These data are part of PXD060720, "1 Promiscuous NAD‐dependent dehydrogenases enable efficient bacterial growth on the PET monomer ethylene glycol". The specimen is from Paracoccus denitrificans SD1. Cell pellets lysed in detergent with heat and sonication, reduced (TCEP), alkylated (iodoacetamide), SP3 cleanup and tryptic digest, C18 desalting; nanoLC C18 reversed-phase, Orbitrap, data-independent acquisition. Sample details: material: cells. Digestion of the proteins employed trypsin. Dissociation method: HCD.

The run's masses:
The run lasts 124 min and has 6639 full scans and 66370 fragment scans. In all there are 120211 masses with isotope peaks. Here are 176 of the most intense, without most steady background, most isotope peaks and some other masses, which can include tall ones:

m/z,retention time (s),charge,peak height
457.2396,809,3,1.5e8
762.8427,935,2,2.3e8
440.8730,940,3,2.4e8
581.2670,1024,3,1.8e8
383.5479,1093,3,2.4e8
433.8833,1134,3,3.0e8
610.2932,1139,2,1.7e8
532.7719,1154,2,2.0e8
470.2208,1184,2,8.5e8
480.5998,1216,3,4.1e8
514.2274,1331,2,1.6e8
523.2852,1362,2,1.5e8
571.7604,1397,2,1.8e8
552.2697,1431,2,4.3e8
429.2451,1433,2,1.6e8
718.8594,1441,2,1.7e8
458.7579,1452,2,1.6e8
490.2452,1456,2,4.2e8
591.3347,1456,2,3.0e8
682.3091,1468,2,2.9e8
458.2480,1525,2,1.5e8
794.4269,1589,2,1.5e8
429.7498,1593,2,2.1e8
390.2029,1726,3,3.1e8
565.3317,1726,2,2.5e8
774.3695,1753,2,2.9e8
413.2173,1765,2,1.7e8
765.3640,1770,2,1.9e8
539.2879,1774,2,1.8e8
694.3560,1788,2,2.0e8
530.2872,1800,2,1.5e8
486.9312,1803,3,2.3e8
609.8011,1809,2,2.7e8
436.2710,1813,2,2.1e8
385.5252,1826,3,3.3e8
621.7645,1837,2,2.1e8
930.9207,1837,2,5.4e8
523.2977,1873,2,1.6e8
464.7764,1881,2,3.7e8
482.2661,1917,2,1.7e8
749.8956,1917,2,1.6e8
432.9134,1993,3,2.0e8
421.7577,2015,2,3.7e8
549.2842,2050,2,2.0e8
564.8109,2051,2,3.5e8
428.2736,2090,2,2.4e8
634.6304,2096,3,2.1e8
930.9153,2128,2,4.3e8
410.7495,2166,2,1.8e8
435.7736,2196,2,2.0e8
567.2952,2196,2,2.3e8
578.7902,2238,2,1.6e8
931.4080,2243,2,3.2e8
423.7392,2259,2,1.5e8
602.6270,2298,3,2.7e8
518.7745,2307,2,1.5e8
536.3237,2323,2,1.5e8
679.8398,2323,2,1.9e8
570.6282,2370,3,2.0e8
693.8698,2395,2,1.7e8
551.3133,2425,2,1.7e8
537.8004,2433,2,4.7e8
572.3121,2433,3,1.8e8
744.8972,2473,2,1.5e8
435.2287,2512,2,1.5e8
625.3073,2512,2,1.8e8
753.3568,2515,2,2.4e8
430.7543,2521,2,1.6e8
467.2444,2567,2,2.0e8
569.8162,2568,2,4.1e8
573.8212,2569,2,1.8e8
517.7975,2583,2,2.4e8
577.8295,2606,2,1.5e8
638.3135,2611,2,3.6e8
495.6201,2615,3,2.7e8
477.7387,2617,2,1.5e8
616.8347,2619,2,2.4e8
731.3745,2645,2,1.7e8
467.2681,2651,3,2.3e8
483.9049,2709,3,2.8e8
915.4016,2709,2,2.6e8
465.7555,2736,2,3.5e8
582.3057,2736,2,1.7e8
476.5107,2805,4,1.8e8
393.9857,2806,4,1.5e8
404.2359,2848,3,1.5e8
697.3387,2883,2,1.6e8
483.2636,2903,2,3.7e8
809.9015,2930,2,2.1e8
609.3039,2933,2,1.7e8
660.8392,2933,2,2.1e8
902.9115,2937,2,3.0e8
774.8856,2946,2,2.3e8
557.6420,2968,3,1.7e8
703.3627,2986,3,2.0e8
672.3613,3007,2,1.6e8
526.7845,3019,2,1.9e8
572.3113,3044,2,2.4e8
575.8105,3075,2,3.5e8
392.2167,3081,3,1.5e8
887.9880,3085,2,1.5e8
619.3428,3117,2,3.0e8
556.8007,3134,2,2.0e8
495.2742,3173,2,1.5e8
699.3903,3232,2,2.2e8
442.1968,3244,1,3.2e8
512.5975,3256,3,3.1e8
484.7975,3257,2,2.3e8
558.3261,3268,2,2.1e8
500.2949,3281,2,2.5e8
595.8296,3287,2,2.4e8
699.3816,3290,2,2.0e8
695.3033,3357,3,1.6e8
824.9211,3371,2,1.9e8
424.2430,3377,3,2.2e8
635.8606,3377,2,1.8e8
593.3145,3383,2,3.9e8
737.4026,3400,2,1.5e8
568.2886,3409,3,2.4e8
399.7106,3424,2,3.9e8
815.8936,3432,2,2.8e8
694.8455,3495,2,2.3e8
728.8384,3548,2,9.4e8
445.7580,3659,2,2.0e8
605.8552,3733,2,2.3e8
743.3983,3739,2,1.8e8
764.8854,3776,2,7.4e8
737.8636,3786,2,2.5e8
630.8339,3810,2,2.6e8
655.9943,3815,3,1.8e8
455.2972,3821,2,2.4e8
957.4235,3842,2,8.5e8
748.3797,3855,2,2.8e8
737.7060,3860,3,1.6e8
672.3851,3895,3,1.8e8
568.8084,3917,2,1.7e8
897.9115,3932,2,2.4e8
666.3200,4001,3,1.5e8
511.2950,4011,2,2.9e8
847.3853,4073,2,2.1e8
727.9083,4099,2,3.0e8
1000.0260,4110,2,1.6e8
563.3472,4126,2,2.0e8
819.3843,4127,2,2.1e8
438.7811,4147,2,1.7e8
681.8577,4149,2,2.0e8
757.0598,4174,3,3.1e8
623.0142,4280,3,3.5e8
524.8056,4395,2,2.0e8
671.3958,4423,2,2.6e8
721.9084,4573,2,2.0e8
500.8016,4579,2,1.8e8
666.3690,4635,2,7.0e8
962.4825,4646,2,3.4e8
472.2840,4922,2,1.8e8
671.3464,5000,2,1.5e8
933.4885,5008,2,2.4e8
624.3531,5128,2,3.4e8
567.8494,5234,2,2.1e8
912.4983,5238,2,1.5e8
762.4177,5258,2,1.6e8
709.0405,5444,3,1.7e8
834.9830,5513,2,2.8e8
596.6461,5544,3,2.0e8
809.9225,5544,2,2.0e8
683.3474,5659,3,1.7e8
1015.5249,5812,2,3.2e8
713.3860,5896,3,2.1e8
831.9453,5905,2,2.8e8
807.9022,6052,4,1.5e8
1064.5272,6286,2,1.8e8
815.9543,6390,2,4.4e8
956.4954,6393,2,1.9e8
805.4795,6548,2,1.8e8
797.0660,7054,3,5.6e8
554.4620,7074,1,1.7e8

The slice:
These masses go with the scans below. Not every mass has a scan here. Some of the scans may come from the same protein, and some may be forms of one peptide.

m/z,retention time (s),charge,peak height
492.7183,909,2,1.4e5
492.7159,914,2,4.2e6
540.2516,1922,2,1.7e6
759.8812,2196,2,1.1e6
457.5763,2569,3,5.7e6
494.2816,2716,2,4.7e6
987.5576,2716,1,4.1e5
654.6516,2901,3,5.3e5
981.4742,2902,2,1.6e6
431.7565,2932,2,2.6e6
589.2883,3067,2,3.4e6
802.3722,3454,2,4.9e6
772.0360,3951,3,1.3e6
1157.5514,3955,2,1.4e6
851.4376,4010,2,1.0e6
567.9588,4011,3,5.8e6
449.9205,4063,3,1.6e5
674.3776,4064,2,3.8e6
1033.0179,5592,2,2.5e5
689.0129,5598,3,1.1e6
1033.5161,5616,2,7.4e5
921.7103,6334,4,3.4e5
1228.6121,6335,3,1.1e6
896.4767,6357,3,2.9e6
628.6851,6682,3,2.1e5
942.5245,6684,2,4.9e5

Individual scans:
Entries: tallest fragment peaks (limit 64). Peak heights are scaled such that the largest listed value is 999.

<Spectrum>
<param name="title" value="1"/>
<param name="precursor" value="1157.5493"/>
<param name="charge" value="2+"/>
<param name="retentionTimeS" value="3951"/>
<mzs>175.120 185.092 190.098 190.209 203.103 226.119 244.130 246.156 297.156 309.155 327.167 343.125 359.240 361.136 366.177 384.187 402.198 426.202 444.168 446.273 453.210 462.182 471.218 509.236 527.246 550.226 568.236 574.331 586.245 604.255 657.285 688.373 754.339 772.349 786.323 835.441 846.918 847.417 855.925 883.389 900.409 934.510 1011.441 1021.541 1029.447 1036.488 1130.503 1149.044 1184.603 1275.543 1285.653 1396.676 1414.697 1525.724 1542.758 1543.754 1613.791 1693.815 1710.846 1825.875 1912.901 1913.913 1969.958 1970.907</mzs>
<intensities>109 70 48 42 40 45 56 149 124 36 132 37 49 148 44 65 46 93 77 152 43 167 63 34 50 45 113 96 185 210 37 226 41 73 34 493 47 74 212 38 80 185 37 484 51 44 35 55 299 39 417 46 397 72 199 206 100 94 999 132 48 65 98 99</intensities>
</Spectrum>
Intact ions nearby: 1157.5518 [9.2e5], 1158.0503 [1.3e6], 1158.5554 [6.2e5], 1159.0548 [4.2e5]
Rank 1: AATTGSDPAQETYSVFNQSIAR (confident)
Fragment matches:
m/z 175.120: y1
m/z 246.156: y2
m/z 359.240: y3
m/z 446.273: y4
m/z 574.331: y5
m/z 688.373: y6
m/z 835.441: y7
m/z 934.510: y8
m/z 1021.541: y9
m/z 1184.603: y10
m/z 1285.653: y11
m/z 1414.697: y12
m/z 1542.758: y13
m/z 1613.791: y14
m/z 1710.846: y15
m/z 855.925: y15++
m/z 1825.875: y16
m/z 1912.901: y17
m/z 244.130: b3
m/z 402.198: b5
m/z 604.255: b7
m/z 772.349: b9
m/z 900.409: b10
m/z 1029.447: b11
m/z 1130.503: b12
m/z 1396.676: y12-H2O
m/z 1525.724: y13-NH3
m/z 1693.815: y15-NH3
m/z 846.918: y15-H2O++
m/z 847.417: y15-NH3++
m/z 226.119: b3-H2O
m/z 327.167: b4-H2O
m/z 384.187: b5-H2O
m/z 471.218: b6-H2O
m/z 586.245: b7-H2O
m/z 754.339: b9-H2O
m/z 1011.441: b11-H2O
m/z 1275.543: b13-H2O
m/z 1149.044: precursor-NH3++
m/z 185.092: internal-TT-H2O
m/z 203.103: internal-TT
m/z 297.156: internal-PAQ
m/z 361.136: internal-TGSD
m/z 527.246: internal-PAQET
m/z 1543.754: y13 iso1
m/z 1913.913: y17 iso1

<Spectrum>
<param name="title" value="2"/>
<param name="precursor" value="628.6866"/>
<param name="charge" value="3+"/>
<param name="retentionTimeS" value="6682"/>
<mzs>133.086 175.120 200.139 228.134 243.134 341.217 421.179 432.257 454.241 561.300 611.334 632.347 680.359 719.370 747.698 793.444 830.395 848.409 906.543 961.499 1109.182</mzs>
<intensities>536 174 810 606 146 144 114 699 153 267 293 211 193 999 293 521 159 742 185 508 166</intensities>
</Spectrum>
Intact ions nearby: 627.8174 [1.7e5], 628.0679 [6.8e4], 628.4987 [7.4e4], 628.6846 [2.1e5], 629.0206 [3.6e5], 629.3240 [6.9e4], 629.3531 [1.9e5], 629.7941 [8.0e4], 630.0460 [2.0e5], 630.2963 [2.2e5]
Rank 1: NLLNIELLLESAEGTRV (confident)
Fragment matches:
m/z 432.257: y4
m/z 561.300: y5
m/z 719.370: y7
m/z 848.409: y8
m/z 961.499: y9
m/z 228.134: b2
m/z 341.217: b3
m/z 830.395: y8-H2O
m/z 680.359: b6-NH3
m/z 793.444: b7-NH3
m/z 906.543: b8-NH3
m/z 200.139: a2
m/z 243.134: internal-IE

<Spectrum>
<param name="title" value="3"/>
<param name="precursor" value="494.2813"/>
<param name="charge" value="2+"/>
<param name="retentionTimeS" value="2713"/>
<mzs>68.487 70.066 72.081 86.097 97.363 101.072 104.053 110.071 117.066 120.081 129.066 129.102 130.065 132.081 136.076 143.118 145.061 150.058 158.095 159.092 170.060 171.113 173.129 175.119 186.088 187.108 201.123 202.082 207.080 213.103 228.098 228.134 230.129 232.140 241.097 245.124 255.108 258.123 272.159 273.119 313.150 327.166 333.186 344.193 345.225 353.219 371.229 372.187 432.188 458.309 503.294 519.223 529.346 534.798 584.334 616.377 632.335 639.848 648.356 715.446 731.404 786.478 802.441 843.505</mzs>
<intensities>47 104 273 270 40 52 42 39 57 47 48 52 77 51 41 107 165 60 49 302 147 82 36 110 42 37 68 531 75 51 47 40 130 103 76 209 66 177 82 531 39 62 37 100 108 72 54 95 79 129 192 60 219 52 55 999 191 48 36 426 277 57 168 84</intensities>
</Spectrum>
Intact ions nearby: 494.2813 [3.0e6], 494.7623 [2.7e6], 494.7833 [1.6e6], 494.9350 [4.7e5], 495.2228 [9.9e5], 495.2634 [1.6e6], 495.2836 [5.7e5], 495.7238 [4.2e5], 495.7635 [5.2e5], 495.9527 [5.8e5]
Rank 1: SGGAVSAILGR (confident)
Fragment matches:
m/z 175.119: y1
m/z 232.140: y2
m/z 345.225: y3
m/z 458.309: y4
m/z 529.346: y5
m/z 616.377: y6
m/z 715.446: y7
m/z 786.478: y8
m/z 843.505: y9
m/z 145.061: b2
m/z 202.082: b3
m/z 273.119: b4
m/z 372.187: b5
m/z 255.108: b4-H2O
m/z 117.066: a2
m/z 245.124: a4
m/z 344.193: a5
m/z 101.072: internal-GA-CO
m/z 129.066: internal-GA
m/z 186.088: internal-GGA
m/z 187.108: internal-VS
m/z 228.134: internal-GAV
m/z 72.081: immonium V
m/z 86.097: immonium L/I
Likely also present: AVTVVSPGAGM (2+), giving y1 150.058, b2 171.113, y2 207.080, b3 272.159, b4 371.229, y5 432.188, y6 519.223

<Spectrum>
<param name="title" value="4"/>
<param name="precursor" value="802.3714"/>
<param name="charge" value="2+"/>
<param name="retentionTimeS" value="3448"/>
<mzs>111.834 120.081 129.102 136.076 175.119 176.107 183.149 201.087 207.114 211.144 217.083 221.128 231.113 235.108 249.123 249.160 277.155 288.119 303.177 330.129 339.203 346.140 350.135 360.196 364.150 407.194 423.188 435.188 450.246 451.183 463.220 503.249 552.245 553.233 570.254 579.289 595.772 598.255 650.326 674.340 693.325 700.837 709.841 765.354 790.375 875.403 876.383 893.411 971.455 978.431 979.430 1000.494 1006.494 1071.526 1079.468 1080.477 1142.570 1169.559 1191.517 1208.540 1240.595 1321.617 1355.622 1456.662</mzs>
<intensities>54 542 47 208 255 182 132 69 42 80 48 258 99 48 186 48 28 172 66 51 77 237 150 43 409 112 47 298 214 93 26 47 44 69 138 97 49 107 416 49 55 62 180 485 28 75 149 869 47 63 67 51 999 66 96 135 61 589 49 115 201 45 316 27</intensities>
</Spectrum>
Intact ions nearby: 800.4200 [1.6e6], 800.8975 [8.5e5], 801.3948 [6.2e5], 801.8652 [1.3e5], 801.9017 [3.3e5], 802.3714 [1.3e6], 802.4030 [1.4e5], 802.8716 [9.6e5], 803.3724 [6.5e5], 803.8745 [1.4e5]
Rank 1: FTDAYLQDAEFQR (confident)
Fragment matches:
m/z 175.119: y1
m/z 303.177: y2
m/z 450.246: y3
m/z 579.289: y4
m/z 650.326: y5
m/z 765.354: y6
m/z 893.411: y7
m/z 1006.494: y8
m/z 1169.559: y9
m/z 1240.595: y10
m/z 1355.622: y11
m/z 1456.662: y12
m/z 249.123: b2
m/z 364.150: b3
m/z 435.188: b4
m/z 598.255: b5
m/z 875.403: y7-H2O
m/z 876.383: y7-NH3
m/z 231.113: b2-H2O
m/z 346.140: b3-H2O
m/z 693.325: b6-H2O
m/z 221.128: a2
m/z 407.194: a4
m/z 570.254: a5
m/z 207.114: internal-AY-CO
m/z 217.083: internal-TD
m/z 235.108: internal-AY
m/z 249.160: internal-YL-CO
m/z 277.155: internal-YL
m/z 288.119: internal-TDA
m/z 350.135: internal-DAY
m/z 451.183: internal-TDAY
m/z 463.220: internal-DAYL
m/z 120.081: immonium F
m/z 136.076: immonium Y
Likely also present: AEEMAAMESVLHER (2+), giving b2 201.087, b3 330.129, y8 1000.494, y9 1071.526, y10 1142.570

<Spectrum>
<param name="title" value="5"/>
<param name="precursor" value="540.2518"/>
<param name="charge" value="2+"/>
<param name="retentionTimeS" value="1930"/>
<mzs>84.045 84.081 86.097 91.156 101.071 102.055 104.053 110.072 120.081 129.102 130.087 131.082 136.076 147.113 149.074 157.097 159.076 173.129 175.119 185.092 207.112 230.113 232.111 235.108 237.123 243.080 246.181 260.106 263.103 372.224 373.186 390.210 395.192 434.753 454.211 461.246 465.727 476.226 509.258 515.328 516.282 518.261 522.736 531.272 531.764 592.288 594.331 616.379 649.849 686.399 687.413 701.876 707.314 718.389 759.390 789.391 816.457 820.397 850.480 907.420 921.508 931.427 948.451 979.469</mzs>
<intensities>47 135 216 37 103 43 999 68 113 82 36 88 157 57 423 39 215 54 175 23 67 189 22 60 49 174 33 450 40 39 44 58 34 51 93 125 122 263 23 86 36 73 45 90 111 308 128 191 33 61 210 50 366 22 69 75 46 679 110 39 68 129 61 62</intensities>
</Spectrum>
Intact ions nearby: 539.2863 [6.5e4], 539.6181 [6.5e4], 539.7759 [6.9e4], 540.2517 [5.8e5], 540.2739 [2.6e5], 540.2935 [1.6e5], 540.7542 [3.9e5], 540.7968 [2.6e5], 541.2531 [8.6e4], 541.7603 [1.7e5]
Rank 1: MQLDMANTR (confident)
Fragment matches:
m/z 175.119: y1
m/z 390.210: y3
m/z 461.246: y4
m/z 592.288: y5
m/z 707.314: y6
m/z 820.397: y7
m/z 948.451: y8
m/z 260.106: b2
m/z 373.186: b3
m/z 931.427: y8-NH3
m/z 465.727: y8-H2O++
m/z 243.080: b2-NH3
m/z 232.111: a2
m/z 84.045: immonium Q-NH3
m/z 86.097: immonium L/I
m/z 101.071: immonium Q
m/z 104.053: immonium M

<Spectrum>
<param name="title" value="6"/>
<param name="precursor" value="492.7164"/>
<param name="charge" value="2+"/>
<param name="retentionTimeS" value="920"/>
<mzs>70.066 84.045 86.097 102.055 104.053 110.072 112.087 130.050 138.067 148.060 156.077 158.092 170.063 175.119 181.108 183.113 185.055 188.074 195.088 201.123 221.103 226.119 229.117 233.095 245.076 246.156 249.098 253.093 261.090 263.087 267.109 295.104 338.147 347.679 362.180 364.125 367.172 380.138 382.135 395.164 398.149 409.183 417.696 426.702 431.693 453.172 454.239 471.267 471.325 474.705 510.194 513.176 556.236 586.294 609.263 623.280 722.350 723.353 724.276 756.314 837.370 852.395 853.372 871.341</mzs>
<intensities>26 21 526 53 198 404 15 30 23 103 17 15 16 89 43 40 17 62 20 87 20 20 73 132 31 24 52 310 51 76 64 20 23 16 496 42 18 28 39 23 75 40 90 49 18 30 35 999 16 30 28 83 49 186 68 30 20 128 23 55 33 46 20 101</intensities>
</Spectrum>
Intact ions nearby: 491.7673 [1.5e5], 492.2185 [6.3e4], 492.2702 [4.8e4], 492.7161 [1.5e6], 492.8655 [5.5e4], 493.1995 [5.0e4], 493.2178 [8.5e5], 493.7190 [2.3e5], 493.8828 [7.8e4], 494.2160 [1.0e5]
Rank 1: LDAEHGVDE (confident)
Fragment matches:
m/z 148.060: y1
m/z 263.087: y2
m/z 556.236: y5
m/z 756.314: y7
m/z 871.341: y8
m/z 229.117: b2
m/z 623.280: b6
m/z 722.350: b7
m/z 837.370: b8
m/z 130.050: y1-H2O
m/z 245.076: y2-H2O
m/z 201.123: a2
m/z 338.147: internal-AEH
m/z 395.164: internal-AEHG
m/z 409.183: internal-HGVD
m/z 453.172: internal-DAEH
m/z 84.045: immonium E-H2O
m/z 86.097: immonium L/I
m/z 102.055: immonium E
m/z 110.072: immonium H

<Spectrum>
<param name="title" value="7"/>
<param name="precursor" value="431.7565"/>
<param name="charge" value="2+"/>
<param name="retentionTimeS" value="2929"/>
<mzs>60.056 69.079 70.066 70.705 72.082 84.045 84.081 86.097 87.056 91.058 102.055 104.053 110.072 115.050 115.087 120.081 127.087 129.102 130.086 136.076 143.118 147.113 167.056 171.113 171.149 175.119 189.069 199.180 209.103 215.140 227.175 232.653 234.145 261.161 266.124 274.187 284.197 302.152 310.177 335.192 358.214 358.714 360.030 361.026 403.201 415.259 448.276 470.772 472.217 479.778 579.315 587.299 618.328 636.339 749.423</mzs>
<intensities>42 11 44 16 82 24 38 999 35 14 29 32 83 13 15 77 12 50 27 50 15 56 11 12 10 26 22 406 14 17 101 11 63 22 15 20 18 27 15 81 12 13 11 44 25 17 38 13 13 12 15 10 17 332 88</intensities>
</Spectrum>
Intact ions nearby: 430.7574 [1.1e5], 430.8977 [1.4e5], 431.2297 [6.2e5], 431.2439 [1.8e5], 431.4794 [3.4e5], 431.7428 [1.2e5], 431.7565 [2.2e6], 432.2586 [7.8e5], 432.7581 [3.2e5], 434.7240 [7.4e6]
Rank 1: LLGMLTSK (confident)
Fragment matches:
m/z 147.113: y1
m/z 234.145: y2
m/z 335.192: y3
m/z 448.276: y4
m/z 579.315: y5
m/z 636.339: y6
m/z 749.423: y7
m/z 227.175: b2
m/z 284.197: b3
m/z 129.102: y1-H2O
m/z 130.086: y1-NH3
m/z 618.328: y6-H2O
m/z 199.180: a2
m/z 143.118: internal-LG-CO
m/z 171.113: internal-LG
m/z 189.069: internal-GM
m/z 215.140: internal-LT
m/z 302.152: internal-LGM
m/z 403.201: internal-GMLT
m/z 84.081: immonium K-NH3
m/z 86.097: immonium L/I
m/z 104.053: immonium M

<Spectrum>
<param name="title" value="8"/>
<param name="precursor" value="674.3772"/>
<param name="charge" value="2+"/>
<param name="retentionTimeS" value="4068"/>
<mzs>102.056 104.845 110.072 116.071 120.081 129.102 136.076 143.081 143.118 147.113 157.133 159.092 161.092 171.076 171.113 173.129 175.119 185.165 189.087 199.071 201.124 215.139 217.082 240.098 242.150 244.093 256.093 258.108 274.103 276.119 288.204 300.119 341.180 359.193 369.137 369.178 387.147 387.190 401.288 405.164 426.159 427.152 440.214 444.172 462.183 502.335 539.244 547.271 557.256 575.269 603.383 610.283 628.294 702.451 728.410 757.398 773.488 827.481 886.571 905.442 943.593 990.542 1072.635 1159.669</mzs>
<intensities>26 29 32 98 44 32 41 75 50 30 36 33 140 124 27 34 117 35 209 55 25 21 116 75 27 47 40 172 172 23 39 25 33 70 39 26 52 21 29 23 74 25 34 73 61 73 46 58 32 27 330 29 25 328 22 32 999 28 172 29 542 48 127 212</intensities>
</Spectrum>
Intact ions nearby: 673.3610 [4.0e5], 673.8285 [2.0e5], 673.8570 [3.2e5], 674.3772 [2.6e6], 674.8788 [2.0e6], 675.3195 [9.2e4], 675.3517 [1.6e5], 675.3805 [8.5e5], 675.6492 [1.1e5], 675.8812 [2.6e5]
Rank 1: STSEGIAVTTLLR (confident)
Fragment matches:
m/z 175.119: y1
m/z 288.204: y2
m/z 401.288: y3
m/z 502.335: y4
m/z 603.383: y5
m/z 702.451: y6
m/z 773.488: y7
m/z 886.571: y8
m/z 943.593: y9
m/z 1072.635: y10
m/z 1159.669: y11
m/z 189.087: b2
m/z 276.119: b3
m/z 405.164: b4
m/z 462.183: b5
m/z 575.269: b6
m/z 171.076: b2-H2O
m/z 258.108: b3-H2O
m/z 387.147: b4-H2O
m/z 444.172: b5-H2O
m/z 557.256: b6-H2O
m/z 628.294: b7-H2O
m/z 161.092: a2
m/z 547.271: a6
m/z 143.118: internal-GI-CO
m/z 171.113: internal-GI
m/z 173.129: internal-VT-CO
m/z 199.071: internal-SE-H2O
m/z 201.124: internal-VT
m/z 215.139: internal-TL
m/z 217.082: internal-SE
m/z 242.150: internal-GIA
m/z 256.093: internal-SEG-H2O
m/z 274.103: internal-SEG
m/z 387.190: internal-SEGI
m/z 102.056: immonium E

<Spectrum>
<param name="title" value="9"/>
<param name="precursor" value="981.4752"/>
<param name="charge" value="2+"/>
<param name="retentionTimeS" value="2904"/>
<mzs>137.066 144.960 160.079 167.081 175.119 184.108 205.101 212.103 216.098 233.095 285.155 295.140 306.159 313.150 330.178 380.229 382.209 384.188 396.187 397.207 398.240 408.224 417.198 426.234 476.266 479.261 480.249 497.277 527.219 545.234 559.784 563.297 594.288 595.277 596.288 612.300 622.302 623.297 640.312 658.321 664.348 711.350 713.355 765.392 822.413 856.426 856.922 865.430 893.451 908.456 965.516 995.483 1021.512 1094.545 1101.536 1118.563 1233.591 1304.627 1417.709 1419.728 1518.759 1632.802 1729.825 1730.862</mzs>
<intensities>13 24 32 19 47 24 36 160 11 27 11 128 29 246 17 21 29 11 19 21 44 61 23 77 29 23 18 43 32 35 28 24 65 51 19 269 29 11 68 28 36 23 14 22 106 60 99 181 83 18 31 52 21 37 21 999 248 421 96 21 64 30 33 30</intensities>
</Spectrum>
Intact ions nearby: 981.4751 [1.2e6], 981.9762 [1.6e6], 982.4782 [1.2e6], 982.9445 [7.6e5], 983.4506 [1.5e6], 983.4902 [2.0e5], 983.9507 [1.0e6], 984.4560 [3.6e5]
Rank 1: MTPNTIADPQAGTTSGIMR (confident)
Fragment matches:
m/z 175.119: y1
m/z 306.159: y2
m/z 476.266: y4
m/z 563.297: y5
m/z 664.348: y6
m/z 765.392: y7
m/z 822.413: y8
m/z 893.451: y9
m/z 1021.512: y10
m/z 1118.563: y11
m/z 559.784: y11++
m/z 1233.591: y12
m/z 1304.627: y13
m/z 1417.709: y14
m/z 1518.759: y15
m/z 1632.802: y16
m/z 865.430: y17++
m/z 233.095: b2
m/z 545.234: b5
m/z 658.321: b6
m/z 1101.536: y11-NH3
m/z 856.426: y17-H2O++
m/z 856.922: y17-NH3++
m/z 640.312: b6-H2O
m/z 711.350: b7-H2O
m/z 205.101: a2
m/z 184.108: internal-PN-CO
m/z 212.103: internal-PN
m/z 216.098: internal-NT
m/z 295.140: internal-TPN-H2O
m/z 313.150: internal-TPN
m/z 397.207: internal-IADP
m/z 426.234: internal-PNTI
m/z 612.300: internal-PNTIAD

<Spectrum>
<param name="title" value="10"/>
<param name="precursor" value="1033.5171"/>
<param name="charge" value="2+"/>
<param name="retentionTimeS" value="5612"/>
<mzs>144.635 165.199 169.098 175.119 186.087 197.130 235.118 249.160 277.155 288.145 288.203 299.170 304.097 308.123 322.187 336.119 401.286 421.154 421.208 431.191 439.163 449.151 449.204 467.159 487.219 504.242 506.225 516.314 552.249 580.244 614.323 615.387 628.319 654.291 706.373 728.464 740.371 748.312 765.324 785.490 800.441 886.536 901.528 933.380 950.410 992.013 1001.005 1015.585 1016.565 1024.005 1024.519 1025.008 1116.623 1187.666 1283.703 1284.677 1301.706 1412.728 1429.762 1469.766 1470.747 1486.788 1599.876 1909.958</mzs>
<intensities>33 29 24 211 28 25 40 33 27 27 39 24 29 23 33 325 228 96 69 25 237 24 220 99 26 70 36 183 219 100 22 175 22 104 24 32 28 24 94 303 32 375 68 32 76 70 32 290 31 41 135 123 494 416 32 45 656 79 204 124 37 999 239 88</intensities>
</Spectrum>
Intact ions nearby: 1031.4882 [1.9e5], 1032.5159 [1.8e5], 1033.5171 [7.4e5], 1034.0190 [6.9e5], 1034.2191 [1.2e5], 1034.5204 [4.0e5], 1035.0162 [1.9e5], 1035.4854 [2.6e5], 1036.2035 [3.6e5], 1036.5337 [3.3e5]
Rank 1: MN(+0.98)GYLGQNATETGLVDLLR (confident)
Fragment matches:
m/z 175.119: y1
m/z 288.203: y2
m/z 401.286: y3
m/z 516.314: y4
m/z 615.387: y5
m/z 728.464: y6
m/z 785.490: y7
m/z 886.536: y8
m/z 1015.585: y9
m/z 1116.623: y10
m/z 1187.666: y11
m/z 1301.706: y12
m/z 1429.762: y13
m/z 1486.788: y14
m/z 1599.876: y15
m/z 800.441: y15++
m/z 304.097: b3
m/z 467.159: b4
m/z 580.244: b5
m/z 765.324: b7
m/z 950.410: b9
m/z 1283.703: y12-H2O
m/z 1284.677: y12-NH3
m/z 1412.728: y13-NH3
m/z 706.373: y13-H2O++
m/z 1469.766: y14-NH3
m/z 449.151: b4-H2O
m/z 933.380: b9-NH3
m/z 439.163: a4
m/z 552.249: a5
m/z 1024.519: precursor-H2O++
m/z 1025.008: precursor-NH3++
m/z 186.087: internal-GQ
m/z 249.160: internal-YL-CO
m/z 277.155: internal-YL
m/z 299.170: internal-LGQ
m/z 336.119: internal-N(+0.98)GY
m/z 449.204: internal-N(+0.98)GYL

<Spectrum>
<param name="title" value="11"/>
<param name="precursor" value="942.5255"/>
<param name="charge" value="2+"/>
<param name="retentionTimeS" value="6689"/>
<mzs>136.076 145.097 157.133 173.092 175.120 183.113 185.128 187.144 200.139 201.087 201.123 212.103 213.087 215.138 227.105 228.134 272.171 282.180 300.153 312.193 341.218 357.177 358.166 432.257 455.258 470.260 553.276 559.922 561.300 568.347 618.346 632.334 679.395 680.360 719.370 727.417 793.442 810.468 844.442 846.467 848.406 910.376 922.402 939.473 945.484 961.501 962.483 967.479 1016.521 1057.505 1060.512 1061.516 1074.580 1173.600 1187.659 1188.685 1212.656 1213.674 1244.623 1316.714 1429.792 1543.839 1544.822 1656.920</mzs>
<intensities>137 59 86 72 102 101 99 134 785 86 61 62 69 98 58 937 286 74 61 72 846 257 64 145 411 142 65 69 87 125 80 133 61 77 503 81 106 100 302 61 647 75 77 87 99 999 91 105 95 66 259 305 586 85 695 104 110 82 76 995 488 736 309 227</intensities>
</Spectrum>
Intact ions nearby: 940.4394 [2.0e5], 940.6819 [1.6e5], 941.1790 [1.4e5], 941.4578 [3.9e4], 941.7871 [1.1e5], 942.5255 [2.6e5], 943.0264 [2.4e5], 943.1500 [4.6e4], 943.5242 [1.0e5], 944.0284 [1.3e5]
The same neutral mass as scan 2, at another charge and at about the same time. Shared peaks include that scan's b2, b3, y4, y5, y7, y8 and y9.
Rank 1: NLLNIELLLESAEGTRV (confident)
Fragment matches:
m/z 432.257: y4
m/z 561.300: y5
m/z 632.334: y6
m/z 719.370: y7
m/z 848.406: y8
m/z 961.501: y9
m/z 1074.580: y10
m/z 1187.659: y11
m/z 1316.714: y12
m/z 1429.792: y13
m/z 1543.839: y14
m/z 1656.920: y15
m/z 228.134: b2
m/z 341.218: b3
m/z 455.258: b4
m/z 568.347: b5
m/z 810.468: b7
m/z 680.360: b6-NH3
m/z 793.442: b7-NH3
m/z 200.139: a2
m/z 173.092: internal-AE-CO
m/z 201.087: internal-AE
m/z 357.177: internal-NIE
m/z 470.260: internal-LNIE

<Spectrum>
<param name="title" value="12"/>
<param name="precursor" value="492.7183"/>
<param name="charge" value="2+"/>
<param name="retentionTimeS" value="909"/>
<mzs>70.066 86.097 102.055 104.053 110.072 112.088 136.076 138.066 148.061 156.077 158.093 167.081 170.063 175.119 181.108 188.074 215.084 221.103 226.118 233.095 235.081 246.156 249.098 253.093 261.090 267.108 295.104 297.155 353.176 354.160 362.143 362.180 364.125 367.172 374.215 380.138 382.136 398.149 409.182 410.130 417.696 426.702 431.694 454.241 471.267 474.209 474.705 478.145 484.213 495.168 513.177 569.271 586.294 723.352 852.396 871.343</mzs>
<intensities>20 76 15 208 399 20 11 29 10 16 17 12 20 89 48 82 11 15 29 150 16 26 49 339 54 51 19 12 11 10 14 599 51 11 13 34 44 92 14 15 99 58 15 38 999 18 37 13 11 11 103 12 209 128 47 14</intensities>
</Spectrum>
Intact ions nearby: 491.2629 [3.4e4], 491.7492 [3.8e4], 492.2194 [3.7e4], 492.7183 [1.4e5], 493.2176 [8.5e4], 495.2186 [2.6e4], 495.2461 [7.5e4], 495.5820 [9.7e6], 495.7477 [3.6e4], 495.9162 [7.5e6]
Rank 1: LDAEHGVDE (probable)
Fragment matches:
m/z 148.061: y1
m/z 871.343: y8
m/z 484.213: precursor-NH3++
m/z 86.097: immonium L/I
m/z 102.055: immonium E
m/z 110.072: immonium H

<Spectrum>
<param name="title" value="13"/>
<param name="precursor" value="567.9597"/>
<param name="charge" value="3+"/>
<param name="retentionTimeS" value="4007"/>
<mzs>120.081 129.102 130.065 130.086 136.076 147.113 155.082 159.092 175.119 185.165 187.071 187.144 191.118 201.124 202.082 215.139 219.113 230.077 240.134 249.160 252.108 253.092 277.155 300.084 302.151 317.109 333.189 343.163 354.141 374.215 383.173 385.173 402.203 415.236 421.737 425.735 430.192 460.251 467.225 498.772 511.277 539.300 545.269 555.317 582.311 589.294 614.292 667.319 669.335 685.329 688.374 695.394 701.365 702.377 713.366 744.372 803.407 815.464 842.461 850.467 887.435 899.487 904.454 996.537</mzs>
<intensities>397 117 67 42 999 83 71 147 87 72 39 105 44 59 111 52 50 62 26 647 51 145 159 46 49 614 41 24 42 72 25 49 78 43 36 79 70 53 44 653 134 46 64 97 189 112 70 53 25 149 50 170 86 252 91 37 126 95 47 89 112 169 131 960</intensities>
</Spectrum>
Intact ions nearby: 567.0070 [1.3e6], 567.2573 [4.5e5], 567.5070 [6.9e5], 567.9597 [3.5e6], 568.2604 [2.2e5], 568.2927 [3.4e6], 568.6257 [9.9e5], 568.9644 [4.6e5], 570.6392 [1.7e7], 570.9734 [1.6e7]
Rank 1: YLSNDLPGFLAHQAR (confident)
Fragment matches:
m/z 175.119: y1
m/z 374.215: y3
m/z 511.277: y4
m/z 582.311: y5
m/z 695.394: y6
m/z 842.461: y7
m/z 421.737: y7++
m/z 899.487: y8
m/z 996.537: y9
m/z 498.772: y9++
m/z 555.317: y10++
m/z 713.366: y13++
m/z 277.155: b2
m/z 249.160: a2
m/z 155.082: internal-PG
m/z 201.124: internal-LS
m/z 202.082: internal-SN
m/z 230.077: internal-ND
m/z 302.151: internal-PGF
m/z 317.109: internal-SND
m/z 343.163: internal-NDL
m/z 415.236: internal-LPGF
m/z 430.192: internal-LSND
m/z 120.081: immonium F
m/z 136.076: immonium Y
Likely also present: DHTLFALTDGHVTFK (3+), giving y1 147.113, b2 253.092, b3 354.141, b4 467.225, b5 614.292, b6 685.329, y6 688.374, y7 803.407, y8 904.454

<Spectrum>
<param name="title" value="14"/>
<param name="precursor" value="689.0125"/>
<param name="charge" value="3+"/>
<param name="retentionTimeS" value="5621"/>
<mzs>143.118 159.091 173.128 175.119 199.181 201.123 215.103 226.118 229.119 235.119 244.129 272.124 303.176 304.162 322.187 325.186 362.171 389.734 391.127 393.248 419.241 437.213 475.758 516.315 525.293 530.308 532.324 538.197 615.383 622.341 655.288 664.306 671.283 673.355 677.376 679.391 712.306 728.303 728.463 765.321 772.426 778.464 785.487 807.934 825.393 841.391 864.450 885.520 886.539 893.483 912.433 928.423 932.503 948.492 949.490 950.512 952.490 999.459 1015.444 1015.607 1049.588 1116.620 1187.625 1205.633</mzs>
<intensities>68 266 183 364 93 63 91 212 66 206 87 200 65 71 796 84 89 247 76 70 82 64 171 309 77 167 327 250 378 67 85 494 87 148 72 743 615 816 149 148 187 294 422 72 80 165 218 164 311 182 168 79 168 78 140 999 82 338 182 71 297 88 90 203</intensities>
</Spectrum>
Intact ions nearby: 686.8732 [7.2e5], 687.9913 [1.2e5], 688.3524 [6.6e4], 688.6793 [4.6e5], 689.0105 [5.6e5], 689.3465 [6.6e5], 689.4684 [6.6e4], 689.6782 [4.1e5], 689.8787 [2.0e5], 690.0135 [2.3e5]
Relative to scan 10, this peptide measures about 1.00 Da lighter. The peaks in common include scan 10's y1, y4, y5, y6, y7, y8 and y10.
Rank 1: MNGYLGQNATETGLVDLLR (probable)
Fragment matches:
m/z 175.119: y1
m/z 516.315: y4
m/z 615.383: y5
m/z 728.463: y6
m/z 785.487: y7
m/z 393.248: y7++
m/z 886.539: y8
m/z 1116.620: y10
Likely also present: HPALLFVDGVSSIGSM(+15.99)DFR (3+), giving b2 235.119, y2 322.187, b4 419.241, y3 437.213, b5 532.324, y5 671.283, b6 679.391, y6 728.303, b7 778.464, y7 841.391, b8 893.483, y8 928.423, b9 950.512

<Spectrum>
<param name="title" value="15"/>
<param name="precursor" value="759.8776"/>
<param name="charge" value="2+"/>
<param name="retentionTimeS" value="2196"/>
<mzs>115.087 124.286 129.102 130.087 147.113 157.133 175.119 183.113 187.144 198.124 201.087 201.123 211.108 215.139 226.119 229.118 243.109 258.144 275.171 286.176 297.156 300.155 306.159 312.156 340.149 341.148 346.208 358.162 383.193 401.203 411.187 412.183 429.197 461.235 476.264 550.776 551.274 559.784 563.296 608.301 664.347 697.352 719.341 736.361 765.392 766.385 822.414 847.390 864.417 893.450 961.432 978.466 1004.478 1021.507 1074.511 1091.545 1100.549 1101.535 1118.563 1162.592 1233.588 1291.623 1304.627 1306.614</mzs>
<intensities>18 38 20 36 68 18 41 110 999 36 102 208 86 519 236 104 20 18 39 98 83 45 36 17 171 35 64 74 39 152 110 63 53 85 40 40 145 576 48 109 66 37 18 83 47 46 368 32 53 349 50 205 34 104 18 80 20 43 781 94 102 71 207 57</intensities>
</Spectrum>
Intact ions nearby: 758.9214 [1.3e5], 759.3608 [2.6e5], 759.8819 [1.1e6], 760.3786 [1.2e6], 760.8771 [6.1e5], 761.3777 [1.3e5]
Against scan 9, the neutral mass is about 443.20 Da lighter. Recurring here: that scan's y7, y8, y9, y10, y11, y11++, y12 and y13.
Rank 1: TIADPQAGTTSGIMR (probable)
Fragment matches:
m/z 175.119: y1
m/z 306.159: y2
m/z 476.264: y4
m/z 563.296: y5
m/z 664.347: y6
m/z 765.392: y7
m/z 822.414: y8
m/z 893.450: y9
m/z 1021.507: y10
m/z 1118.563: y11
m/z 559.784: y11++
m/z 1233.588: y12
m/z 1304.627: y13
m/z 215.139: b2
m/z 286.176: b3
m/z 401.203: b4
m/z 697.352: b7
m/z 1004.478: y10-NH3
m/z 1100.549: y11-H2O
m/z 1101.535: y11-NH3
m/z 550.776: y11-H2O++
m/z 551.274: y11-NH3++
m/z 608.301: b6-H2O
m/z 736.361: b8-H2O
m/z 187.144: a2
m/z 198.124: internal-PQ-CO
m/z 226.119: internal-PQ
m/z 258.144: internal-SGI
m/z 297.156: internal-PQA
m/z 300.155: internal-IAD
m/z 341.148: internal-DPQ
m/z 412.183: internal-ADPQ

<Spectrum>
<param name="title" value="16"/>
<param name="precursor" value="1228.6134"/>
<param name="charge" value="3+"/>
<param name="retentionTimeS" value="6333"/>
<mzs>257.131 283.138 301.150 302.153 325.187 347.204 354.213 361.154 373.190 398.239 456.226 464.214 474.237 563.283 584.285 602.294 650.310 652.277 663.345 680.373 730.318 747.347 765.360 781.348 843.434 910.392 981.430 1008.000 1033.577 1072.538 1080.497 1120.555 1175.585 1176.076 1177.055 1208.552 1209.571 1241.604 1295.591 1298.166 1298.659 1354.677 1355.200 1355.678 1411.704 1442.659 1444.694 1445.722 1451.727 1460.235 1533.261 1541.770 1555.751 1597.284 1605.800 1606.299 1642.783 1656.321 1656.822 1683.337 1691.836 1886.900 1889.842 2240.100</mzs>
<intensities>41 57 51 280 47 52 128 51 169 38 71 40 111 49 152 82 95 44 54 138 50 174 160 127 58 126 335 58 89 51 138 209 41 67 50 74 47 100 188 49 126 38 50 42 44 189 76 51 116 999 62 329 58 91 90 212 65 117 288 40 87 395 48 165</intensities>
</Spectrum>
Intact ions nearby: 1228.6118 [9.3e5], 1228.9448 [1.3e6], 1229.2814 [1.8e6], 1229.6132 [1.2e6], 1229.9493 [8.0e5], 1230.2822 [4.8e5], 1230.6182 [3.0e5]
Rank 1: GMIATQYPNLLNQPQKPFSIFSQVAEMSSEATR (confident)
Fragment matches:
m/z 347.204: y3
m/z 563.283: y5
m/z 650.310: y6
m/z 781.348: y7
m/z 910.392: y8
m/z 981.430: y9
m/z 1080.497: y10
m/z 1208.552: y11
m/z 1295.591: y12
m/z 1442.659: y13
m/z 1555.751: y14
m/z 1642.783: y15
m/z 1886.900: y17
m/z 1008.000: y18++
m/z 2240.100: y20
m/z 1120.555: y20++
m/z 1241.604: y22++
m/z 1354.677: y24++
m/z 1411.704: y25++
m/z 1460.235: y26++
m/z 1605.800: y28++
m/z 1656.321: y29++
m/z 1691.836: y30++
m/z 302.153: b3
m/z 373.190: b4
m/z 474.237: b5
m/z 602.294: b6
m/z 765.360: b7
m/z 1541.770: b14
m/z 1175.585: y21-H2O++
m/z 1176.076: y21-NH3++
m/z 1451.727: y26-NH3++
m/z 1533.261: y27-NH3++
m/z 1597.284: y28-NH3++
m/z 1683.337: y30-NH3++
m/z 456.226: b5-H2O
m/z 584.285: b6-H2O
m/z 747.347: b7-H2O
m/z 1298.659: b12-H2O
m/z 283.138: internal-ATQ-H2O
m/z 301.150: internal-ATQ
m/z 325.187: internal-PNL
m/z 354.213: internal-PQK
m/z 464.214: internal-ATQY
m/z 680.373: internal-PNLLNQ
m/z 1606.299: y28++ iso1
m/z 1656.822: y29++ iso1

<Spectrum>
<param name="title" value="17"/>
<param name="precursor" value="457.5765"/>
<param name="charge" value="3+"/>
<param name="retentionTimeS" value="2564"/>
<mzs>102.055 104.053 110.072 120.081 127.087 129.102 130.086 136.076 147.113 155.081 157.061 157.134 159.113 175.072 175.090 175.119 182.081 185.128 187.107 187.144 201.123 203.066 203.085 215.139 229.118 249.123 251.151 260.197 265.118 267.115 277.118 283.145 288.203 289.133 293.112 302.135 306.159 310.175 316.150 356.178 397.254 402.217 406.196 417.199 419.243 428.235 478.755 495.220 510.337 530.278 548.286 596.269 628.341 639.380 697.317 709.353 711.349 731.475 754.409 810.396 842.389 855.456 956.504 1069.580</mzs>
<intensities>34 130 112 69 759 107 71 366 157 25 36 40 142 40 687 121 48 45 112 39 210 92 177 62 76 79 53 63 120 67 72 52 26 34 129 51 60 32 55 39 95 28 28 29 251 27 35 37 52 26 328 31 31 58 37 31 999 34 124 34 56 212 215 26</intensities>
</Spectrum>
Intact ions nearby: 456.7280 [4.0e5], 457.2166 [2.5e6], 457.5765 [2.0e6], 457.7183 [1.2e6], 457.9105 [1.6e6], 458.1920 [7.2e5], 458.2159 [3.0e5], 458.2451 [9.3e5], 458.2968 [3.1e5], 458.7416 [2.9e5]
Rank 1: VSDLTTDELHLK (confident)
Fragment matches:
m/z 147.113: y1
m/z 260.197: y2
m/z 397.254: y3
m/z 510.337: y4
m/z 639.380: y5
m/z 754.409: y6
m/z 855.456: y7
m/z 428.235: y7++
m/z 956.504: y8
m/z 478.755: y8++
m/z 1069.580: y9
m/z 187.107: b2
m/z 302.135: b3
m/z 129.102: y1-H2O
m/z 130.086: y1-NH3
m/z 159.113: a2
m/z 316.150: internal-SDL
m/z 417.199: internal-SDLT
m/z 495.220: internal-DELH
m/z 102.055: immonium E
m/z 110.072: immonium H

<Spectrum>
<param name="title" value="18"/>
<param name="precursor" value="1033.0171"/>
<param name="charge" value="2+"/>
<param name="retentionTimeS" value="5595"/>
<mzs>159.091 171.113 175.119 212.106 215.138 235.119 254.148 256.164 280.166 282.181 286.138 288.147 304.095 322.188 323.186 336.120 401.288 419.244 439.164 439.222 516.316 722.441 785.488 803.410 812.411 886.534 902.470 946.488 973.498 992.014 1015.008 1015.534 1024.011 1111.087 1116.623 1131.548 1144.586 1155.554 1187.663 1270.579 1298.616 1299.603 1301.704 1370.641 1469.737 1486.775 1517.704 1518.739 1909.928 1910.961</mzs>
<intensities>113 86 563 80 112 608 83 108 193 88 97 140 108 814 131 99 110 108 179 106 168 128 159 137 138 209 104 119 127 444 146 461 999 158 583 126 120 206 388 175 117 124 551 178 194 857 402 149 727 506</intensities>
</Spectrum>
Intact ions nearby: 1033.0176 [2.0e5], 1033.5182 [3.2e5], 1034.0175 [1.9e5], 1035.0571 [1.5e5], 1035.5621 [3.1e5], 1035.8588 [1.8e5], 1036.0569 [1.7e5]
The same neutral mass as scan 14, in a different charge state and at about the same time. Shared peaks include that scan's y1, y4, y7, y8 and y10.
Rank 1: MNGYLGQNATETGLVDLLR (confident)
Fragment matches:
m/z 175.119: y1
m/z 401.288: y3
m/z 516.316: y4
m/z 785.488: y7
m/z 886.534: y8
m/z 1116.623: y10
m/z 1187.663: y11
m/z 1301.704: y12
m/z 1486.775: y14
m/z 1024.011: precursor-H2O++

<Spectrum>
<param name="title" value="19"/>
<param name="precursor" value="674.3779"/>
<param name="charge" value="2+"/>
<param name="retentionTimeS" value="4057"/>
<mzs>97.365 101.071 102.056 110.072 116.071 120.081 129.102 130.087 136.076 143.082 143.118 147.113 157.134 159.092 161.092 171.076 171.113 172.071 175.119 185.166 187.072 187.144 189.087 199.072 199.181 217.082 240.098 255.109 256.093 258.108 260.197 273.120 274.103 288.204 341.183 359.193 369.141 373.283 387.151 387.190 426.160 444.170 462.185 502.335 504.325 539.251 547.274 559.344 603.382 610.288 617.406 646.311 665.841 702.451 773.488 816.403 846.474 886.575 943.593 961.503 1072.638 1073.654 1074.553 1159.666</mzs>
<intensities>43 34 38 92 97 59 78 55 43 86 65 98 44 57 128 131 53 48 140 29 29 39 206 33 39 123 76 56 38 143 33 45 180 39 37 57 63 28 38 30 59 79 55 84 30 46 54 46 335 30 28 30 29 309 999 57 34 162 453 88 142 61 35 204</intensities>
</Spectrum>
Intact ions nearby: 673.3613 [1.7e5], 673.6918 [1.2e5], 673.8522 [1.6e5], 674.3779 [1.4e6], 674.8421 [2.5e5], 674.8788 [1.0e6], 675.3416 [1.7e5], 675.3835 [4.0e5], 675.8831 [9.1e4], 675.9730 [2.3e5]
Same precursor as scan 8 and at about the same time. The peaks in common include scan 8's y4, y5, y6, y7, y8, y9, y10 and y11.
Rank 1: STSEGIAVTTLLR (confident)
Fragment matches:
m/z 175.119: y1
m/z 288.204: y2
m/z 502.335: y4
m/z 603.382: y5
m/z 702.451: y6
m/z 773.488: y7
m/z 886.575: y8
m/z 943.593: y9
m/z 1072.638: y10
m/z 1159.666: y11
m/z 189.087: b2
m/z 462.185: b5
m/z 171.076: b2-H2O
m/z 258.108: b3-H2O
m/z 387.151: b4-H2O
m/z 444.170: b5-H2O
m/z 161.092: a2
m/z 143.118: internal-GI-CO
m/z 171.113: internal-GI
m/z 187.072: internal-EG
m/z 199.072: internal-SE-H2O
m/z 217.082: internal-SE
m/z 256.093: internal-SEG-H2O
m/z 274.103: internal-SEG
m/z 387.190: internal-SEGI
m/z 102.056: immonium E

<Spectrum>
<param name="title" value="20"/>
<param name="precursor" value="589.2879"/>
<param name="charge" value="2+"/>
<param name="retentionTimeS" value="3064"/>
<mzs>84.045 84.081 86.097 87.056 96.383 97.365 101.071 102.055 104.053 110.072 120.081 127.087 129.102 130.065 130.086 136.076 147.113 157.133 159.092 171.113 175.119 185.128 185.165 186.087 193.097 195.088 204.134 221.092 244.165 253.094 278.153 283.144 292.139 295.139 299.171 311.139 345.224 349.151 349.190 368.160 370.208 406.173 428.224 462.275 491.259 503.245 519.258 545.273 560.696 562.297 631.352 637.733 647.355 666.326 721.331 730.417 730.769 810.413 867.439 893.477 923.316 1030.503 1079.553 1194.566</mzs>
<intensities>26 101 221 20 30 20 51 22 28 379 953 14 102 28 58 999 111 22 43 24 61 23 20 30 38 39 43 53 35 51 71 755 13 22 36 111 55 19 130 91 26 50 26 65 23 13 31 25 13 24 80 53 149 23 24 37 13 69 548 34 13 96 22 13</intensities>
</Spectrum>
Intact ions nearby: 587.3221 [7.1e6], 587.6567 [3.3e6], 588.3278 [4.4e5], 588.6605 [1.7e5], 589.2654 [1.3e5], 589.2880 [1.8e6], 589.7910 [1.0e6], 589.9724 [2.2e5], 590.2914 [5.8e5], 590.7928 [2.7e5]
Rank 1: FYGYGQIAMK (confident)
Fragment matches:
m/z 147.113: y1
m/z 278.153: y2
m/z 349.190: y3
m/z 462.275: y4
m/z 647.355: y6
m/z 810.413: y7
m/z 867.439: y8
m/z 1030.503: y9
m/z 311.139: b2
m/z 368.160: b3
m/z 129.102: y1-H2O
m/z 130.086: y1-NH3
m/z 283.144: a2
m/z 157.133: internal-IA-CO
m/z 185.128: internal-IA
m/z 186.087: internal-GQ
m/z 193.097: internal-YG-CO
m/z 221.092: internal-YG
m/z 299.171: internal-GQI
m/z 349.151: internal-YGQ
m/z 370.208: internal-GQIA
m/z 406.173: internal-GYGQ
m/z 84.045: immonium Q-NH3
m/z 84.081: immonium K-NH3
m/z 86.097: immonium L/I
m/z 101.071: immonium Q
m/z 104.053: immonium M
m/z 120.081: immonium F
m/z 136.076: immonium Y

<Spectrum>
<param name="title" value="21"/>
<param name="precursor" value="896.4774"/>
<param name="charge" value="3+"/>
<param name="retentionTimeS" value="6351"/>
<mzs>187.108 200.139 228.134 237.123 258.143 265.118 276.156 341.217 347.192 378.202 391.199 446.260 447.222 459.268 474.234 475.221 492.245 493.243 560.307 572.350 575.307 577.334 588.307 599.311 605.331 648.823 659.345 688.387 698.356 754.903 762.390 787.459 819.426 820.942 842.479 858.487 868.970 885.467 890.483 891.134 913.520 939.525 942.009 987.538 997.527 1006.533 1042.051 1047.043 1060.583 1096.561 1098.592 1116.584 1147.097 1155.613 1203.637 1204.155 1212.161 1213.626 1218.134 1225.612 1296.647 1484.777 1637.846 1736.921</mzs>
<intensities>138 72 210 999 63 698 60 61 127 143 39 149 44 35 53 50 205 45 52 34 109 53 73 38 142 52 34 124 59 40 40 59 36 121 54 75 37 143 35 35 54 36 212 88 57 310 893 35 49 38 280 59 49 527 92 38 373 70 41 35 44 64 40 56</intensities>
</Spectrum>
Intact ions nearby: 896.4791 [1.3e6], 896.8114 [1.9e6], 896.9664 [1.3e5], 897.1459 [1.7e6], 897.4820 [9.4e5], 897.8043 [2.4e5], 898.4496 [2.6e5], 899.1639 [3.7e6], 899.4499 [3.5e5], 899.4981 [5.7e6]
Rank 1: TYLNIAELERPASLEEAVLEVAEK (confident)
Fragment matches:
m/z 276.156: y2
m/z 347.192: y3
m/z 446.260: y4
m/z 575.307: y5
m/z 688.387: y6
m/z 787.459: y7
m/z 858.487: y8
m/z 987.538: y9
m/z 1116.584: y10
m/z 1484.777: y14
m/z 820.942: y15++
m/z 885.467: y16++
m/z 942.009: y17++
m/z 1006.533: y18++
m/z 1042.051: y19++
m/z 1098.592: y20++
m/z 1155.613: y21++
m/z 1212.161: y22++
m/z 265.118: b2
m/z 378.202: b3
m/z 492.245: b4
m/z 605.331: b5
m/z 1203.637: b10
m/z 258.143: y2-H2O
m/z 997.527: y18-H2O++
m/z 1147.097: y21-NH3++
m/z 474.234: b4-H2O
m/z 475.221: b4-NH3
m/z 588.307: b5-NH3
m/z 659.345: b6-NH3
m/z 237.123: a2
m/z 577.334: a5
m/z 200.139: internal-LN-CO
m/z 228.134: internal-LN
m/z 341.217: internal-LNI
m/z 391.199: internal-YLN

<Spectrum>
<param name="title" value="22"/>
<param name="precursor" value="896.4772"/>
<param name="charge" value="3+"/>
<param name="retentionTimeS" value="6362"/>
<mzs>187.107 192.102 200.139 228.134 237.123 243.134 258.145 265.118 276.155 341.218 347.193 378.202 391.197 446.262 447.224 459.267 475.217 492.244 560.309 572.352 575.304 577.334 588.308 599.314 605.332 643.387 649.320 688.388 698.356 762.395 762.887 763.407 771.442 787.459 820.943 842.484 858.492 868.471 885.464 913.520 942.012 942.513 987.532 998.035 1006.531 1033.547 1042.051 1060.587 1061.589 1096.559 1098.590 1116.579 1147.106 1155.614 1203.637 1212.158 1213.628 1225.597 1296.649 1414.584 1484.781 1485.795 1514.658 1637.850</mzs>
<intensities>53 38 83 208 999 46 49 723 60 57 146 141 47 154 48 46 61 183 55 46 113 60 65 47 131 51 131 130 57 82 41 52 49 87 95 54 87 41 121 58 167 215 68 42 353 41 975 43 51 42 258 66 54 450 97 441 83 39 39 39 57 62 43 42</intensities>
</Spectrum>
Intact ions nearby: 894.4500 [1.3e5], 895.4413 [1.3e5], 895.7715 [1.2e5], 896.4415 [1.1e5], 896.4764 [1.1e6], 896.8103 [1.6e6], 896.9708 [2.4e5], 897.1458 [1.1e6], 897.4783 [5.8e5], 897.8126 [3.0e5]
The same precursor as scan 21 and at about the same time. Shared peaks include scan 21's y15++, y16++, y17++, y18++, y19++, y20++, y21++ and y22++.
Rank 1: TYLNIAELERPASLEEAVLEVAEK (confident)
Fragment matches:
m/z 276.155: y2
m/z 347.193: y3
m/z 446.262: y4
m/z 575.304: y5
m/z 688.388: y6
m/z 787.459: y7
m/z 858.492: y8
m/z 987.532: y9
m/z 1116.579: y10
m/z 1484.781: y14
m/z 820.943: y15++
m/z 885.464: y16++
m/z 942.012: y17++
m/z 1006.531: y18++
m/z 1042.051: y19++
m/z 1098.590: y20++
m/z 1155.614: y21++
m/z 1212.158: y22++
m/z 265.118: b2
m/z 378.202: b3
m/z 492.244: b4
m/z 605.332: b5
m/z 1203.637: b10
m/z 258.145: y2-H2O
m/z 1147.106: y21-NH3++
m/z 475.217: b4-NH3
m/z 588.308: b5-NH3
m/z 237.123: a2
m/z 577.334: a5
m/z 200.139: internal-LN-CO
m/z 228.134: internal-LN
m/z 243.134: internal-EL
m/z 341.218: internal-LNI
m/z 391.197: internal-YLN
m/z 942.513: y17++ iso1
m/z 1485.795: y14 iso1

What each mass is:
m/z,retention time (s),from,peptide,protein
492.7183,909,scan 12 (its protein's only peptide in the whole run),LDAEHGVDE,Sodium symporter small subunit domain-containing protein (A1BAS0) (rests on one peptide)
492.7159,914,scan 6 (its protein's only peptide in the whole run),LDAEHGVDE,Sodium symporter small subunit domain-containing protein (A1BAS0) (rests on one peptide)
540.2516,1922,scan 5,MQLDMANTR,Asparagine synthetase domain-containing protein (A1B7Y0)
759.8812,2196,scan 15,TIADPQAGTTSGIMR,Asparagine synthetase domain-containing protein (A1B7Y0)
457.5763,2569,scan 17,VSDLTTDELHLK,Asparagine synthetase domain-containing protein (A1B7Y0)
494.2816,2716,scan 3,SGGAVSAILGR,Asparagine synthetase domain-containing protein (A1B7Y0)
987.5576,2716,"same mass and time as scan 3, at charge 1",SGGAVSAILGR,Asparagine synthetase domain-containing protein (A1B7Y0)
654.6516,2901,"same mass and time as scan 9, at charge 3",MTPNTIADPQAGTTSGIMR,Asparagine synthetase domain-containing protein (A1B7Y0)
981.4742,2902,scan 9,MTPNTIADPQAGTTSGIMR,Asparagine synthetase domain-containing protein (A1B7Y0)
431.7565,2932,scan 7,LLGMLTSK,Asparagine synthetase domain-containing protein (A1B7Y0)
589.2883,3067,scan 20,FYGYGQIAMK,Asparagine synthetase domain-containing protein (A1B7Y0)
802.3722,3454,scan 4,FTDAYLQDAEFQR,Asparagine synthetase domain-containing protein (A1B7Y0)
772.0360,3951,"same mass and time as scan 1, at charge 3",AATTGSDPAQETYSVFNQSIAR,Asparagine synthetase domain-containing protein (A1B7Y0)
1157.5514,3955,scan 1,AATTGSDPAQETYSVFNQSIAR,Asparagine synthetase domain-containing protein (A1B7Y0)
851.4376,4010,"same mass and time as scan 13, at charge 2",YLSNDLPGFLAHQAR,Asparagine synthetase domain-containing protein (A1B7Y0)
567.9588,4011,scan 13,YLSNDLPGFLAHQAR,Asparagine synthetase domain-containing protein (A1B7Y0)
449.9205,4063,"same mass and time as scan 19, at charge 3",STSEGIAVTTLLR,Asparagine synthetase domain-containing protein (A1B7Y0)
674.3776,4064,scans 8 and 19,STSEGIAVTTLLR,Asparagine synthetase domain-containing protein (A1B7Y0)
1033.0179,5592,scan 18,MNGYLGQNATETGLVDLLR,Asparagine synthetase domain-containing protein (A1B7Y0)
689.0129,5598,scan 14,MNGYLGQNATETGLVDLLR,Asparagine synthetase domain-containing protein (A1B7Y0)
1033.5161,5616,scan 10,MN(+0.98)GYLGQNATETGLVDLLR,Asparagine synthetase domain-containing protein (A1B7Y0)
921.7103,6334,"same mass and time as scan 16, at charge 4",GMIATQYPNLLNQPQKPFSIFSQVAEMSSEATR,Asparagine synthetase domain-containing protein (A1B7Y0)
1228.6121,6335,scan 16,GMIATQYPNLLNQPQKPFSIFSQVAEMSSEATR,Asparagine synthetase domain-containing protein (A1B7Y0)
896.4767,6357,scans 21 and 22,TYLNIAELERPASLEEAVLEVAEK,Asparagine synthetase domain-containing protein (A1B7Y0)
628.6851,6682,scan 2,NLLNIELLLESAEGTRV,Asparagine synthetase domain-containing protein (A1B7Y0)
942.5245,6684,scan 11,NLLNIELLLESAEGTRV,Asparagine synthetase domain-containing protein (A1B7Y0)

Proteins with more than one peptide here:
- Scans 1, 2, 3, 4, 5, 7, 8, 9, 10, 11, 13, 14, 15, 16, 17, 18, 19, 20, 21 and 22: 15 peptides of Asparagine synthetase domain-containing protein (Pden_3554, A1B7Y0). These scans cover residues 51-65, 96-108, 170-193, 272-291, 338-349, 360-372, 381-461, 561-568 and 580-618 of its 618 residues.